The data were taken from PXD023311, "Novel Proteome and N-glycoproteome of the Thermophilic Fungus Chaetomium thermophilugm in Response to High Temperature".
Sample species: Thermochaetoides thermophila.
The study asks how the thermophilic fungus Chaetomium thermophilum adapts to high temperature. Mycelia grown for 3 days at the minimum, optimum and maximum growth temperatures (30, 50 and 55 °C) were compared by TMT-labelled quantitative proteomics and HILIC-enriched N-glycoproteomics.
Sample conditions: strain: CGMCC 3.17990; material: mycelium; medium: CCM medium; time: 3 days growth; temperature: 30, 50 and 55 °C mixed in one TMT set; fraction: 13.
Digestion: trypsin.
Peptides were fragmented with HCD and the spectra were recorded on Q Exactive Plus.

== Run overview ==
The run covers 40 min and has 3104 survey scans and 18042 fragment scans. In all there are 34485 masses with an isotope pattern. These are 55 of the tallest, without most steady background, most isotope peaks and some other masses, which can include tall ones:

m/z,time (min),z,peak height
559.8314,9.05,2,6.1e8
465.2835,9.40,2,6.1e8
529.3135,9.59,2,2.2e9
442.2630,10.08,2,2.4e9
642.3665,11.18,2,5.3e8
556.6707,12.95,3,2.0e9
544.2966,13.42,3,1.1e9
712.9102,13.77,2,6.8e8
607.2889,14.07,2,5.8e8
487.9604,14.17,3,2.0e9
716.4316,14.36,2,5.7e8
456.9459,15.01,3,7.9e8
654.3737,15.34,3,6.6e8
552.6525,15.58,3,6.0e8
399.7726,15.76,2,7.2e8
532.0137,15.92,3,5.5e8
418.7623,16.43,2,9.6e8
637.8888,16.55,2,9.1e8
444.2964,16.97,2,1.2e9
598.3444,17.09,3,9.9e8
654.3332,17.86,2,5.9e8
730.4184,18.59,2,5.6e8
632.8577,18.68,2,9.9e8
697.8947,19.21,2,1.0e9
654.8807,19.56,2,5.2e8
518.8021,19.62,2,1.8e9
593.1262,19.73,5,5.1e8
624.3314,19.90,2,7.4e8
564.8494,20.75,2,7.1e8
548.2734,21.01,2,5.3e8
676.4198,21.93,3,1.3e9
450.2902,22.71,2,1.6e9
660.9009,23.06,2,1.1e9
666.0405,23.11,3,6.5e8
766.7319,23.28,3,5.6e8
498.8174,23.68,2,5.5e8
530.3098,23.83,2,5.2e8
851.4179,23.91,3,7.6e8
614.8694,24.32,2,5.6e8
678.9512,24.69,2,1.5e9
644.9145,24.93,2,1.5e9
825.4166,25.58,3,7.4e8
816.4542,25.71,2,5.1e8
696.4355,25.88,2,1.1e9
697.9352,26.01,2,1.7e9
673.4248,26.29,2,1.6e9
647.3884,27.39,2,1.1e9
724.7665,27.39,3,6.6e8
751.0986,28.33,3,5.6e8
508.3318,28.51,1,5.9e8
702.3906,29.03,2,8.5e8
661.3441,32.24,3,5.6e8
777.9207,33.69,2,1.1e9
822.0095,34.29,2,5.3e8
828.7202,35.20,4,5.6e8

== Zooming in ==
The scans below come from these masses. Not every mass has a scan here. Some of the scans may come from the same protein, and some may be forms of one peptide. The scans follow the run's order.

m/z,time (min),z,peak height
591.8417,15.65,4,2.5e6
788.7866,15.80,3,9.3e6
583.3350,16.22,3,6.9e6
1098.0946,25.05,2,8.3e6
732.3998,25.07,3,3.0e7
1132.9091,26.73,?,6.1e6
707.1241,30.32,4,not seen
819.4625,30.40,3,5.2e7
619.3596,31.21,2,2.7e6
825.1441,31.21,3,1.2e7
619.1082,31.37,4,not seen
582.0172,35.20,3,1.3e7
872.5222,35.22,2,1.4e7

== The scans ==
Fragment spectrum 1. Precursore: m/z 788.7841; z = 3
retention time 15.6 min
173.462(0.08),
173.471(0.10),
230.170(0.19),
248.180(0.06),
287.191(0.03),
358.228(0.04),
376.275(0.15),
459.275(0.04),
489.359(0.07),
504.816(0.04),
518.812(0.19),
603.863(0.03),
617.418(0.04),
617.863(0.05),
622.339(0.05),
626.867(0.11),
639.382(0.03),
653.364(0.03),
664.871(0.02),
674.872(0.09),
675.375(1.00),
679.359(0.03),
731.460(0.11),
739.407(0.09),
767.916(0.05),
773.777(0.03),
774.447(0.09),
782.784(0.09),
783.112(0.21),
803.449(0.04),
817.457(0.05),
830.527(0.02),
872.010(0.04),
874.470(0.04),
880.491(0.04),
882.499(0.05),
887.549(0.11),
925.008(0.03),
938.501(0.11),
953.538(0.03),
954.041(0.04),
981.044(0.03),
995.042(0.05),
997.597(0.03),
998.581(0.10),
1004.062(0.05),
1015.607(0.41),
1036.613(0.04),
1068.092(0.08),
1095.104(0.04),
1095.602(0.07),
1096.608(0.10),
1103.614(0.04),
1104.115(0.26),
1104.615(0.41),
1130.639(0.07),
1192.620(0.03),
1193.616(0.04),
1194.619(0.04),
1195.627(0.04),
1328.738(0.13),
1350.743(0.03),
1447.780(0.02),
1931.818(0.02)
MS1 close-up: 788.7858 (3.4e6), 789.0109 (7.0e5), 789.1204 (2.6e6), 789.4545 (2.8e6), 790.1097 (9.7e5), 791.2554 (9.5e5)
Fragment assignments: b9^2 at 675.375, y7 at 1015.607, parent-17^3 at 783.112, b6^2 at 518.812, whole tag at 230.170, y1 at 376.275, y10 at 1328.738, b14^2 at 938.501, y6 at 887.549, y4 at 731.460, y7-17 at 998.581, parent-18^3 at 782.784, b10^2 at 739.407, y8 at 1130.639, y2 at 489.359, b8^2 at 617.863, y14^2 at 1004.062, b12^2 at 817.457, b11^2 at 767.916, b4 at 622.339, b15^2 at 995.042, y3 at 617.418, b13^2 at 874.470, b2 at 358.228, y12^2 at 872.010, b6 at 1036.613, b3 at 459.275, y13^2 M+1 at 954.041, b5 at 679.359, y13^2 at 953.538, b1 at 287.191, y10^2 at 664.871, y5 at 830.527
Putative peptide: [TMT6plex]-GATYGK[TMT6plex]PTN[Deamidated]QGVNQLK[TMT6plex] (prob. 0.99)

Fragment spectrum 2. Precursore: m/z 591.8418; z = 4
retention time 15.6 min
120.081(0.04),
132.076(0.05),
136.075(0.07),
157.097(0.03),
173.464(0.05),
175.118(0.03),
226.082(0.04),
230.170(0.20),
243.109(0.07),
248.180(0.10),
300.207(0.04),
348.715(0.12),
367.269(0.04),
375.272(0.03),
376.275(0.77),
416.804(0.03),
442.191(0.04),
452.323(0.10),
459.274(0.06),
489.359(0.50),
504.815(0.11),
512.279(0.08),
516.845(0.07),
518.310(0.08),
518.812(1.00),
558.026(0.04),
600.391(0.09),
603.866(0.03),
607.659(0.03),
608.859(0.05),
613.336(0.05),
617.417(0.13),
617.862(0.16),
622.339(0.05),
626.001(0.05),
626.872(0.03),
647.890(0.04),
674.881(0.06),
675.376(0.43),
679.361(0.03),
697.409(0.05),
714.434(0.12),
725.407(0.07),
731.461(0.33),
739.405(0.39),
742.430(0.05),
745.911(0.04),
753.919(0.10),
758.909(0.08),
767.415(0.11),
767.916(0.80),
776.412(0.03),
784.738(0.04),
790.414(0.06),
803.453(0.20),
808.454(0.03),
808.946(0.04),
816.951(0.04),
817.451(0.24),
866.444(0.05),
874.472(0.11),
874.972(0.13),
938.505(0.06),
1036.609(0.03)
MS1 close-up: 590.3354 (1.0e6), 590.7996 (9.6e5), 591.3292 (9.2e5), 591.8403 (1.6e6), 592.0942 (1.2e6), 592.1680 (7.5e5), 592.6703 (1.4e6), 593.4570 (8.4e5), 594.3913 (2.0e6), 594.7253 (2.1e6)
The same neutral mass as scan 1, at another charge and at about the same time. The peaks in common include scan 1's b11^2, b12^2, b13^2, b14^2, y1, y2, y3 and y4.
Fragment assignments: b6^2 at 518.812, b11^2 at 767.916, y1 at 376.275, y2 at 489.359, b9^2 at 675.376, b10^2 at 739.405, y4 at 731.461, b12^2 at 817.451, whole tag at 230.170, b8^2 at 617.862, y3 at 617.417, b13^2 M+1 at 874.972, y4-17 at 714.434, b13^2 at 874.472, y3-17 at 600.391, b11-18^2 at 758.909, int. NQ at 243.109, imm(Y) at 136.075, b3 at 459.274, b14^2 at 938.505, b4 at 622.339, b8-18^2 at 608.859, int. PTN[Deamidated]Q at 442.191, b5 at 679.361, int. GV at 157.097, b6 at 1036.609
Putative peptide: [TMT6plex]-GATYGK[TMT6plex]PTN[Deamidated]QGVNQLK[TMT6plex] (prob. 0.85); else [TMT6plex]-GATYGK[TMT6plex]PTNQ[Deamidated]GVNQLK[TMT6plex] (prob. 0.15)
These differ only in where the modification sits.

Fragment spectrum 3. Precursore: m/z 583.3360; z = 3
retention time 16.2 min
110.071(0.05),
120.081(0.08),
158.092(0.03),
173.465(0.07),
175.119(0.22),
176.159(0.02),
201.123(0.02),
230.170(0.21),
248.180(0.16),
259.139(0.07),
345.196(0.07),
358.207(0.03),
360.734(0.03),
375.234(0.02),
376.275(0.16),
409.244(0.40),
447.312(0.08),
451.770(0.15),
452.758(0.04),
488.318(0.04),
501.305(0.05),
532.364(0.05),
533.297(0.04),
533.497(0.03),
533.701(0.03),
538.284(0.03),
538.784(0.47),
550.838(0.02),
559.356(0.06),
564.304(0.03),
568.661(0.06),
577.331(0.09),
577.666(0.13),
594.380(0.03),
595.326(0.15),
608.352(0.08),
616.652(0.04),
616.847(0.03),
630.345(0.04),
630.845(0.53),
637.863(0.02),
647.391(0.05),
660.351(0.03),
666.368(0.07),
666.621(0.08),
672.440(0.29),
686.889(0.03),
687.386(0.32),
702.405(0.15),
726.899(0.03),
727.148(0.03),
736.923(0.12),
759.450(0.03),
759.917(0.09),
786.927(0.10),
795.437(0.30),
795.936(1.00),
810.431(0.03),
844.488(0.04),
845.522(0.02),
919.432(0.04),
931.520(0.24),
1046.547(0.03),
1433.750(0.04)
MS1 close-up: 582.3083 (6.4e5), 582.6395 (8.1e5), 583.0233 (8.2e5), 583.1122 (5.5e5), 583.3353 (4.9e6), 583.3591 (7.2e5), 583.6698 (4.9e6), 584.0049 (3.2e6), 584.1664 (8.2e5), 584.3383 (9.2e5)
Fragment assignments: b8^2 at 630.845, b6^2 at 538.784, b3^2 at 409.244, b9^2 at 687.386, y6 at 672.440, y9 at 931.520, y1 at 175.119, whole tag at 230.170, b7^2 at 595.326, y11^2 at 702.405, parent-17^3 at 577.666, b10^2 at 736.923, parent-18^3 at 577.331, b1 at 345.196, y2-17 at 259.139, y5 at 559.356, y8 at 844.488, b4^2 at 452.758, y4 at 488.318, y3-17 at 358.207, y1-17 at 158.092, y10 at 1046.547, int. VT at 201.123, y3 at 375.234
Putative peptide: [TMT6plex]-DK[TMT6plex]DSGN[Deamidated]LAIVTR (prob. 0.98)

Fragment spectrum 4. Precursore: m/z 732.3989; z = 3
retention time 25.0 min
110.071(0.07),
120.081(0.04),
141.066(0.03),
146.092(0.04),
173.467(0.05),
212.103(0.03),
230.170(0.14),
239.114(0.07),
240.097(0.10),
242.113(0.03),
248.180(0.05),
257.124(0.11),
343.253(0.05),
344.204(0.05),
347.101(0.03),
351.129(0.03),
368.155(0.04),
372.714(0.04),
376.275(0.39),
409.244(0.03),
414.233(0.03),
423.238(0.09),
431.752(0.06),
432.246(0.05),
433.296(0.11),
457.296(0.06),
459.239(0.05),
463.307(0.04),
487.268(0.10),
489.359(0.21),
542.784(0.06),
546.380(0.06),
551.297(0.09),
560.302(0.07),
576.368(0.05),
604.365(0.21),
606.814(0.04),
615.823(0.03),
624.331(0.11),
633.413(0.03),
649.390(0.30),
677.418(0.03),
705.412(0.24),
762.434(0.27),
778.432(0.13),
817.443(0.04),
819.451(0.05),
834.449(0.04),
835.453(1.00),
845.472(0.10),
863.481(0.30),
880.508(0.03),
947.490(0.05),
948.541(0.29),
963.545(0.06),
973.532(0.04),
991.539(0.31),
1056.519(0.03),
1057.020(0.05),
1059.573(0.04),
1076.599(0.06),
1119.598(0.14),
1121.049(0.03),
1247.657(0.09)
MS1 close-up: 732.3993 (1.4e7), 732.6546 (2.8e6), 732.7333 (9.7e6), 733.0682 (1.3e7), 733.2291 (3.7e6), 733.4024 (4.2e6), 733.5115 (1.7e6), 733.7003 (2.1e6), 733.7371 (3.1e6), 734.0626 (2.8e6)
Fragment assignments: y5 at 835.453, y1 at 376.275, b8 at 991.539, y3 at 649.390, b7 at 863.481, y6 at 948.541, b6 at 762.434, b5 at 705.412, b4 at 604.365, y2 at 489.359, whole tag at 230.170, b9 at 1119.598, y4 at 778.432, int. QQ at 257.124, b7-18 at 845.472, b10 at 1247.657, y7 at 1076.599, b3 at 457.296, a8 at 963.545, a4 at 576.368, b1 at 343.253, y5-18 at 817.443, b8-18 at 973.532, imm(F) at 120.081, y7-17 at 1059.573, int. GEC[Carbamidomethyl] at 347.101, a5 at 677.418
Putative peptide: [TMT6plex]-IGGFTGTQQQIGEC[Carbamidomethyl]LK[TMT6plex] (prob. 0.99)

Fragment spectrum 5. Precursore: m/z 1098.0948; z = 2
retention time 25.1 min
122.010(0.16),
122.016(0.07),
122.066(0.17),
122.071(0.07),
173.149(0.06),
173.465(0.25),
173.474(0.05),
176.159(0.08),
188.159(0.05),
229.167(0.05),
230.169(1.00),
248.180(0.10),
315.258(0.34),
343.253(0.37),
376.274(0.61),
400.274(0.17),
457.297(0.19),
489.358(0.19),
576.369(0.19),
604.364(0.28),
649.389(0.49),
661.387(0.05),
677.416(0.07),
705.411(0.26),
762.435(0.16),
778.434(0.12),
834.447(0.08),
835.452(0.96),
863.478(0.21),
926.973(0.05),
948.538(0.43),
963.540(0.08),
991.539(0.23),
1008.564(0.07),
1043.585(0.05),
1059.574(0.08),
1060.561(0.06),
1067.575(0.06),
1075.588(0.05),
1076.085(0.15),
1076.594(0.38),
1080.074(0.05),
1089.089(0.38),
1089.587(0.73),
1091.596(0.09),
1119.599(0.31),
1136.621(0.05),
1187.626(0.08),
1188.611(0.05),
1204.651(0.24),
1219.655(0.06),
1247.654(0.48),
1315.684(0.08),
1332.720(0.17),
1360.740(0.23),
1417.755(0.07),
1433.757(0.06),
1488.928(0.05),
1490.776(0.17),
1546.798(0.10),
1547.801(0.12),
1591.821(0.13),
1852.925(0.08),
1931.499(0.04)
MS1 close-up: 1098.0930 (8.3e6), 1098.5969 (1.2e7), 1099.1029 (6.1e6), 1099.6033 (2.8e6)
The same neutral mass as scan 4, in a different charge state and at about the same time. Shared peaks include scan 4's b10, y1, y2, y3, y4, y5, y6 and y7.
Fragment assignments: whole tag at 230.169, y5 at 835.452, parent-17^2 at 1089.587, y1 at 376.274, y3 at 649.389, b10 at 1247.654, y6 at 948.538, y7 at 1076.594, parent-18^2 at 1089.089, b1 at 343.253, a1 at 315.258, b9 at 1119.599, b4 at 604.364, b5 at 705.411, y8 at 1204.651, b8 at 991.539, b11 at 1360.740, b7 at 863.478, b3 at 457.297, a4 at 576.369, y2 at 489.358, y11 at 1490.776, y9 at 1332.720, b2 at 400.274, b6 at 762.435, y12 at 1591.821, y4 at 778.434, b13 M+1 at 1547.801, b13 at 1546.798, a9 at 1091.596, y7-17 at 1059.574, y9-17 at 1315.684, a8 at 963.540, y15 at 1852.925, y8-17 at 1187.626, a5 at 677.416, b12 at 1417.755, a10 at 1219.655, y10 at 1433.757, y15^2 at 926.973
Putative peptide: [TMT6plex]-IGGFTGTQQQIGEC[Carbamidomethyl]LK[TMT6plex] (prob. 0.99)

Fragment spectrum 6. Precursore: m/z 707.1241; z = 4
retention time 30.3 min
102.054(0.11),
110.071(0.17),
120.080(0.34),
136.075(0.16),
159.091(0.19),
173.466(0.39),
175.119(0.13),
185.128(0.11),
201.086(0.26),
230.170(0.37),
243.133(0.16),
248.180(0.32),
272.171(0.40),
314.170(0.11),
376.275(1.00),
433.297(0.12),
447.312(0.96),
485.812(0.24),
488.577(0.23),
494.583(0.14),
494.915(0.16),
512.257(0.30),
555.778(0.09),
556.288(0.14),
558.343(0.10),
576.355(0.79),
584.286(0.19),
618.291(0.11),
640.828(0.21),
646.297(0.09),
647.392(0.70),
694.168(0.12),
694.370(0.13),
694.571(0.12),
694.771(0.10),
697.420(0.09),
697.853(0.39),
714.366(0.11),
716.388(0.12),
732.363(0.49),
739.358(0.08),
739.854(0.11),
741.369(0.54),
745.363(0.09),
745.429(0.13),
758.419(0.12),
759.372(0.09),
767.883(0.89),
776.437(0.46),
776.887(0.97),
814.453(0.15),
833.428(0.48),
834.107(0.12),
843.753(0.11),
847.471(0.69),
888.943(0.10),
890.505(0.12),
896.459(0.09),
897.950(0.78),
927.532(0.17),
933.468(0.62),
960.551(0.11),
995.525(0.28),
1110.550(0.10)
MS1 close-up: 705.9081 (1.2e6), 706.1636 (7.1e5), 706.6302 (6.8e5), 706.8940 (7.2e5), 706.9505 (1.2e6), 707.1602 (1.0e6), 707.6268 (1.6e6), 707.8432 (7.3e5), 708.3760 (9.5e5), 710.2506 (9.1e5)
Fragment assignments: y1 at 376.275, b12^2 at 776.887, y2 at 447.312, b12-18^2 at 767.883, y3 at 576.355, b14^2 at 897.950, y4 at 647.392, y6 at 847.471, b15^2 at 933.468, b11^2 at 741.369, b11-18^2 at 732.363, b13^2 at 833.428, y5 at 776.437, b10^2 at 697.853, whole tag at 230.170, b6 at 995.525, int. EA at 201.086, b9^2 at 640.828, b8^2 at 584.286, imm(H) at 110.071, imm(Y) at 136.075, int. LE at 243.133, b11^3 M+1 at 494.915, b11^3 at 494.583, y5-18 at 758.419, int. ALE at 314.170, y7 at 960.551, int. AL at 185.128, imm(E) at 102.054, y3-18 at 558.343, b7 at 1110.550, b14-18^2 at 888.943, b5 at 896.459, b7^2 at 555.778
Putative peptide: [TMT6plex]-HHQTYVN[Deamidated]GLNSALEAIAEAEAK[TMT6plex] (prob. 0.98)

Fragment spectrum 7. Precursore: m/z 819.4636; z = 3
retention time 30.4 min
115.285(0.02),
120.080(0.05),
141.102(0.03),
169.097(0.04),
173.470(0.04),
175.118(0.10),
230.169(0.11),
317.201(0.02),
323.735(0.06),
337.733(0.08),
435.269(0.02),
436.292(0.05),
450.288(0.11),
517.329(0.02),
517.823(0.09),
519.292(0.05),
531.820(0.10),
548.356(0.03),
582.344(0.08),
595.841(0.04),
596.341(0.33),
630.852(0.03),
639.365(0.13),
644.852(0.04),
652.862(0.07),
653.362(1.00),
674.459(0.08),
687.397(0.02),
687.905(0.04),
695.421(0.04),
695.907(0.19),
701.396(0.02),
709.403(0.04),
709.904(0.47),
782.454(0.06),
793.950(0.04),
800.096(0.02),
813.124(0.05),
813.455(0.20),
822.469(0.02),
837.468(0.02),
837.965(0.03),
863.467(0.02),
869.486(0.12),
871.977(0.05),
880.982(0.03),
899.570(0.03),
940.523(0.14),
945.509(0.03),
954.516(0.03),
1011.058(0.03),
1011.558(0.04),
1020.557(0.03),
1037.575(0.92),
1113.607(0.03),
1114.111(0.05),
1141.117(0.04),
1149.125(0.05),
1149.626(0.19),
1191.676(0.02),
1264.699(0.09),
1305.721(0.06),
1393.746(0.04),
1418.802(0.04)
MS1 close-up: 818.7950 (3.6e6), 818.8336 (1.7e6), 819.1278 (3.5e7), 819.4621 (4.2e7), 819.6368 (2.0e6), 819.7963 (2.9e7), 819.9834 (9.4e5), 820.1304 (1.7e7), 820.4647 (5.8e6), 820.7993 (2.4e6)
Fragment assignments: b7^2 at 653.362, y9 at 1037.575, b8^2 at 709.904, b6^2 at 596.341, parent-17^3 at 813.455, y8 at 940.523, y7 at 869.486, whole tag at 230.169, b4^2 at 450.288, b5^2 at 531.820, y1 at 175.118, y11 at 1264.699, b2^2 at 337.733, b2 at 674.459, b7 at 1305.721, y6 at 782.454, y9^2 at 519.292, imm(F) at 120.080, b12-18^2 at 871.977, parent-18^3 at 813.124, b8 at 1418.802, b7-17^2 at 644.852, b14^2 M+1 at 1011.558, y5 at 695.421, y12 at 1393.746, b10^2 at 793.950, int. PA at 169.097, b13-18^2 at 945.509, b12^2 at 880.982, b13^2 at 954.516, y9-17 at 1020.557, b11^2 M+1 at 837.965, b14^2 at 1011.058, b4 at 899.570, int. PA-28 at 141.102, y4 at 548.356, b1 at 317.201, b8-17^2 at 701.396, b11^2 at 837.468, b6 at 1191.676, y3 at 435.269
Putative peptide: [TMT6plex]-SK[TMT6plex]PQYENLPASSFLFLR picked at isotope +1 (prob. 0.99)

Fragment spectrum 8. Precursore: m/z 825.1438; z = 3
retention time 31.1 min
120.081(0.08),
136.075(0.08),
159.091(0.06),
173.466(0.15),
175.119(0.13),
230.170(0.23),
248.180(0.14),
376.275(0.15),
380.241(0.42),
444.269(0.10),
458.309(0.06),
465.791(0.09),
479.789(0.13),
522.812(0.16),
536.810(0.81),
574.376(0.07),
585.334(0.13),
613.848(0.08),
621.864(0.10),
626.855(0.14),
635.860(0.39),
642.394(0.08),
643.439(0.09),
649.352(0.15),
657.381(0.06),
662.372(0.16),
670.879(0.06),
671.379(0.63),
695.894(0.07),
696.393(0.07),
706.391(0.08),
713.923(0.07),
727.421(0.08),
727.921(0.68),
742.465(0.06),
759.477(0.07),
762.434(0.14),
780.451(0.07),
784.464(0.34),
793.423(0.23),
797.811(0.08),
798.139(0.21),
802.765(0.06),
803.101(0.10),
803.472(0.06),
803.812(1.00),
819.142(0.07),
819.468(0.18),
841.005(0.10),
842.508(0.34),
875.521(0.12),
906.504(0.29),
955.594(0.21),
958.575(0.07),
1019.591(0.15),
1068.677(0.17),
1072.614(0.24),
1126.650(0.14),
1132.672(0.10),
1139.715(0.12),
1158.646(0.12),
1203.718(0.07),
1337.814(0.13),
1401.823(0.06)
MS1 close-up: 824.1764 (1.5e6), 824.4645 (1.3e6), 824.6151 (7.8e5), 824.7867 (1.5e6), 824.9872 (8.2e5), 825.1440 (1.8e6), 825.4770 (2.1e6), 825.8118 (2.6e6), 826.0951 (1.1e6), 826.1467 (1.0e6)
Fragment assignments: parent-64^3 at 803.812, b6^2 at 536.810, b10^2 at 727.921, b9^2 at 671.379, b3^2 at 380.241, b8^2 at 635.860, b11^2 at 784.464, y8-64 at 842.508, y8 at 906.504, b6 at 1072.614, whole tag at 230.170, y7 at 793.423, y9-64 at 955.594, parent-17^3 at 819.468, y10-64 at 1068.677, b9-18^2 at 662.372, y9 at 1019.591, b8-18^2 at 626.855, b7^2 at 585.334, b5^2 at 479.789, y13-64 at 1337.814, y1 at 175.119, y11-64 at 1139.715, b13-18^2 at 875.521, b12^2 at 841.005, y10 at 1132.672, b4^2 at 444.269, y6 at 706.391, y6-64 at 642.394, y11 at 1203.718, parent-18^3 at 819.142, b5 at 958.575, b3 at 759.477, y13 at 1401.823
Putative peptide: [TMT6plex]-GK[TMT6plex]DQANPTALLLSGTM[Oxidation]LLR (prob. 0.99)

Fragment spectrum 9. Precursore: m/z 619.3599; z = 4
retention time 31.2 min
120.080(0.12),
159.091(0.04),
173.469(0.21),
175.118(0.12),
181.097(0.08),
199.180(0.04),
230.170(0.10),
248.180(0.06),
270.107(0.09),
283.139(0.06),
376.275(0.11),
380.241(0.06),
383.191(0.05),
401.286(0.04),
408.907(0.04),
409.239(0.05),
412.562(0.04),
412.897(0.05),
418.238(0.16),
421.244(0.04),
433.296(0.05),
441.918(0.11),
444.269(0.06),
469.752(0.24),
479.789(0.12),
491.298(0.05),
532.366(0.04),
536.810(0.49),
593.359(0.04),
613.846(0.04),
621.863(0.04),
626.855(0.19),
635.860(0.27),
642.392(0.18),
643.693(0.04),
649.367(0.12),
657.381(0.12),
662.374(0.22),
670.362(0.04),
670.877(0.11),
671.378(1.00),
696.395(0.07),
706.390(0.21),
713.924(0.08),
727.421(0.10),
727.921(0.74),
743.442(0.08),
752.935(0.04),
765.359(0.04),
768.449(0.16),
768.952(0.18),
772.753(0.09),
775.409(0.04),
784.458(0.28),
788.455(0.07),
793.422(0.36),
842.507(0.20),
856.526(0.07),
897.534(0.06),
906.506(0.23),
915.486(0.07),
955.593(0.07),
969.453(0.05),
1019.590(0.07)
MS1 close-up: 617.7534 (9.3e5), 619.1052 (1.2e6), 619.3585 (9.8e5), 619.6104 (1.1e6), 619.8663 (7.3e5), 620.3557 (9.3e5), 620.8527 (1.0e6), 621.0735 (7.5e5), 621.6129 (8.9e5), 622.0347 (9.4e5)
Fragment assignments: b9^2 at 671.378, b10^2 at 727.921, b6^2 at 536.810, y7 at 793.422, b11^2 at 784.458, b8^2 at 635.860, y8 at 906.506, b9-18^2 at 662.374, y6 at 706.390, y8-64 at 842.507, b8-18^2 at 626.855, y6-64 at 642.392, y1 at 175.118, b5^2 at 479.789, y5 at 649.367, whole tag at 230.170, y17^2 at 915.486, y9 at 1019.590, y9-64 at 955.593, b3^2 at 380.241, int. ANP at 283.139, b4^2 at 444.269, y7-18 at 775.409, y11-18^2 at 593.359, y3 at 401.286
Putative peptide: [TMT6plex]-GK[TMT6plex]DQANPTALLLSGTM[Oxidation]LLR picked at isotope +1 (prob. 0.99)

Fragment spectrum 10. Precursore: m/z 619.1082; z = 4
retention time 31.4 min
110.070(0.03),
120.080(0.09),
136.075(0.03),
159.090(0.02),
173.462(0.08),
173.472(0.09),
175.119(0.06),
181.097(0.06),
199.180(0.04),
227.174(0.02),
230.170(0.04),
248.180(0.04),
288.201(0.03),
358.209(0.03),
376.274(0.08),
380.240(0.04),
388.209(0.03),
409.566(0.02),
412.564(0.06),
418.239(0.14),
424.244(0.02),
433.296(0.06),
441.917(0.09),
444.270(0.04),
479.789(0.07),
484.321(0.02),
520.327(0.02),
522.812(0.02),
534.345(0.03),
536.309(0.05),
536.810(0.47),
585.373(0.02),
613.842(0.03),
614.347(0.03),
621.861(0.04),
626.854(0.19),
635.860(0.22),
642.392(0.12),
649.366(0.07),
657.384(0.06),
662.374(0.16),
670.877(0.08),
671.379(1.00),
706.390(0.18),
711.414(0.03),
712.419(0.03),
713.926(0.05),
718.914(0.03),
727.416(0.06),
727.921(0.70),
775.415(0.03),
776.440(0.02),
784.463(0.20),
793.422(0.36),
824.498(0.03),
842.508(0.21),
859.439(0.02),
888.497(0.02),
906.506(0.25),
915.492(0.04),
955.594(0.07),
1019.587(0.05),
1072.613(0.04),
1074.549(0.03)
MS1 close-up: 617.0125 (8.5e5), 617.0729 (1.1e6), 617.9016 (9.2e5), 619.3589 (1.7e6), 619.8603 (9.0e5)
Same neutral mass as scan 8, in a different charge state and at about the same time. Recurring here: that scan's b9^2, b10^2, b11^2, y1, y6, y7, y8 and y9.
Fragment assignments: b9^2 at 671.379, b10^2 at 727.921, b6^2 at 536.810, y7 at 793.422, y8 at 906.506, b8^2 at 635.860, y8-64 at 842.508, b11^2 at 784.463, b8-18^2 at 626.854, y6 at 706.390, b9-18^2 at 662.374, y6-64 at 642.392, b5^2 at 479.789, y5 at 649.366, y9-64 at 955.594, y1 at 175.119, y9 at 1019.587, b6 at 1072.613, b4^2 at 444.270, y17^2 at 915.492, whole tag at 230.170, b3^2 at 380.240, int. LL-28 at 199.180, y7-18 at 775.415, y2 at 288.201, b10-18^2 at 718.914, y7-18^2 at 388.209, y8-18 at 888.497, y4-64 at 484.321, int. LL at 227.174, y5-64 at 585.373
Putative peptide: [TMT6plex]-GK[TMT6plex]DQANPTALLLSGTM[Oxidation]LLR (prob. 0.99)

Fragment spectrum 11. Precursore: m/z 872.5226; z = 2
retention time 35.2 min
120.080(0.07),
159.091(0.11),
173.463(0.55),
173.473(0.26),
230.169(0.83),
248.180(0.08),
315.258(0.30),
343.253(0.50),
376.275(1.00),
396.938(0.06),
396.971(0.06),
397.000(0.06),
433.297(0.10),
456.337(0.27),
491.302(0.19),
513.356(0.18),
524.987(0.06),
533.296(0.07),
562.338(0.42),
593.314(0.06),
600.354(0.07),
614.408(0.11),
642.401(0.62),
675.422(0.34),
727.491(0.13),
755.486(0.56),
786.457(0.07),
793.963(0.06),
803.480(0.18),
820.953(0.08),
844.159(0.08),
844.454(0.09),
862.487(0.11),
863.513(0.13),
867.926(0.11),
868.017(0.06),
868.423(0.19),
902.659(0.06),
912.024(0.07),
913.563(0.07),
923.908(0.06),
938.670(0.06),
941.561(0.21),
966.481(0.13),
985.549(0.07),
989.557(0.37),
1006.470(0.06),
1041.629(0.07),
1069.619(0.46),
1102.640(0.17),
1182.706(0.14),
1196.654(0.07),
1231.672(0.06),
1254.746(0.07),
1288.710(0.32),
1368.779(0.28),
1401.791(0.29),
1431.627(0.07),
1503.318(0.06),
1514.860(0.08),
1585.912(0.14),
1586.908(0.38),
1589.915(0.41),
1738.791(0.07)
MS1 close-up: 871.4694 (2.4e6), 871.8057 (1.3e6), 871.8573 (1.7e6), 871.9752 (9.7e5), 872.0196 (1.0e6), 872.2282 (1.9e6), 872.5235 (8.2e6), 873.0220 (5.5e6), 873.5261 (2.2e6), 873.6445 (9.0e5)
Fragment assignments: y1 at 376.275, whole tag at 230.169, b4 at 642.401, b5 at 755.486, b1 at 343.253, b7 at 1069.619, y3 at 562.338, y6 at 989.557, y4 at 675.422, y9 at 1288.710, a1 at 315.258, y10 at 1401.791, b10 at 1368.779, b2 at 456.337, b6 at 941.561, y2 at 491.302, y5 at 803.480, b3 at 513.356, y7 at 1102.640, b8 at 1182.706, a5 at 727.491, parent-18^2 at 863.513, imm(W) at 159.091, a4 at 614.408, a7 at 1041.629, a6 at 913.563, y5-17 at 786.457
Putative peptide: [TMT6plex]-ILGEIWQIADK[TMT6plex] (prob. 0.99)

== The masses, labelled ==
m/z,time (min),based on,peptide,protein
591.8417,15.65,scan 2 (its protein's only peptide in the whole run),[TMT6plex]-GATYGK[TMT6plex]PTN[Deamidated]QGVNQLK[TMT6plex] (site uncertain),Ribosomal protein L15 (G0RZ88) (rests on one peptide)
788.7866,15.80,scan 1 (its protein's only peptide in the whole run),[TMT6plex]-GATYGK[TMT6plex]PTN[Deamidated]QGVNQLK[TMT6plex],Ribosomal protein L15 (G0RZ88) (rests on one peptide)
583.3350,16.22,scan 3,[TMT6plex]-DK[TMT6plex]DSGN[Deamidated]LAIVTR,Superoxide dismutase (G0S339)
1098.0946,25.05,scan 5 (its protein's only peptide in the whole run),[TMT6plex]-IGGFTGTQQQIGEC[Carbamidomethyl]LK[TMT6plex],"Exo-beta-1,3-glucanase-like protein (G0SAQ5) (rests on one peptide)"
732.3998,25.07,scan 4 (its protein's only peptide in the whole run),[TMT6plex]-IGGFTGTQQQIGEC[Carbamidomethyl]LK[TMT6plex],"Exo-beta-1,3-glucanase-like protein (G0SAQ5) (rests on one peptide)"
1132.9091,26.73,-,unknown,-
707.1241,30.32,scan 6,[TMT6plex]-HHQTYVN[Deamidated]GLNSALEAIAEAEAK[TMT6plex],Superoxide dismutase (G0S339)
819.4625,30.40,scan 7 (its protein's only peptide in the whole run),[TMT6plex]-SK[TMT6plex]PQYENLPASSFLFLR picked at isotope +1,"Exo-beta-1,3-glucanase-like protein (G0SAQ5) (rests on one peptide)"
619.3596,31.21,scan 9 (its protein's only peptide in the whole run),[TMT6plex]-GK[TMT6plex]DQANPTALLLSGTM[Oxidation]LLR picked at isotope +1,"Isocitrate dehydrogenase [NAD] subunit 1, mitochondrial (G0SC38) (rests on one peptide)"
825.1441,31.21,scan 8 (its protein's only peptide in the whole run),[TMT6plex]-GK[TMT6plex]DQANPTALLLSGTM[Oxidation]LLR,"Isocitrate dehydrogenase [NAD] subunit 1, mitochondrial (G0SC38) (rests on one peptide)"
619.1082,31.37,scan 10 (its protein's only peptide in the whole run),[TMT6plex]-GK[TMT6plex]DQANPTALLLSGTM[Oxidation]LLR,"Isocitrate dehydrogenase [NAD] subunit 1, mitochondrial (G0SC38) (rests on one peptide)"
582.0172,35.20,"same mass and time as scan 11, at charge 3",[TMT6plex]-ILGEIWQIADK[TMT6plex],Putative calcium ion binding protein (G0S1Y0)
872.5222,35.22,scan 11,[TMT6plex]-ILGEIWQIADK[TMT6plex],Putative calcium ion binding protein (G0S1Y0)

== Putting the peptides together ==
- Scans 3 and 6: 2 peptides of Superoxide dismutase (CTHT_0019550, G0S339, Chaetomium thermophilum). These scans cover residues 60-81 and 162-173 of its 227 residues.
- Scans 4, 5 and 7: 2 peptides of Exo-beta-1,3-glucanase-like protein (CTHT_0043120, G0SAQ5, Chaetomium thermophilum). These scans cover residues 312-328 and 456-471 of its 700 residues.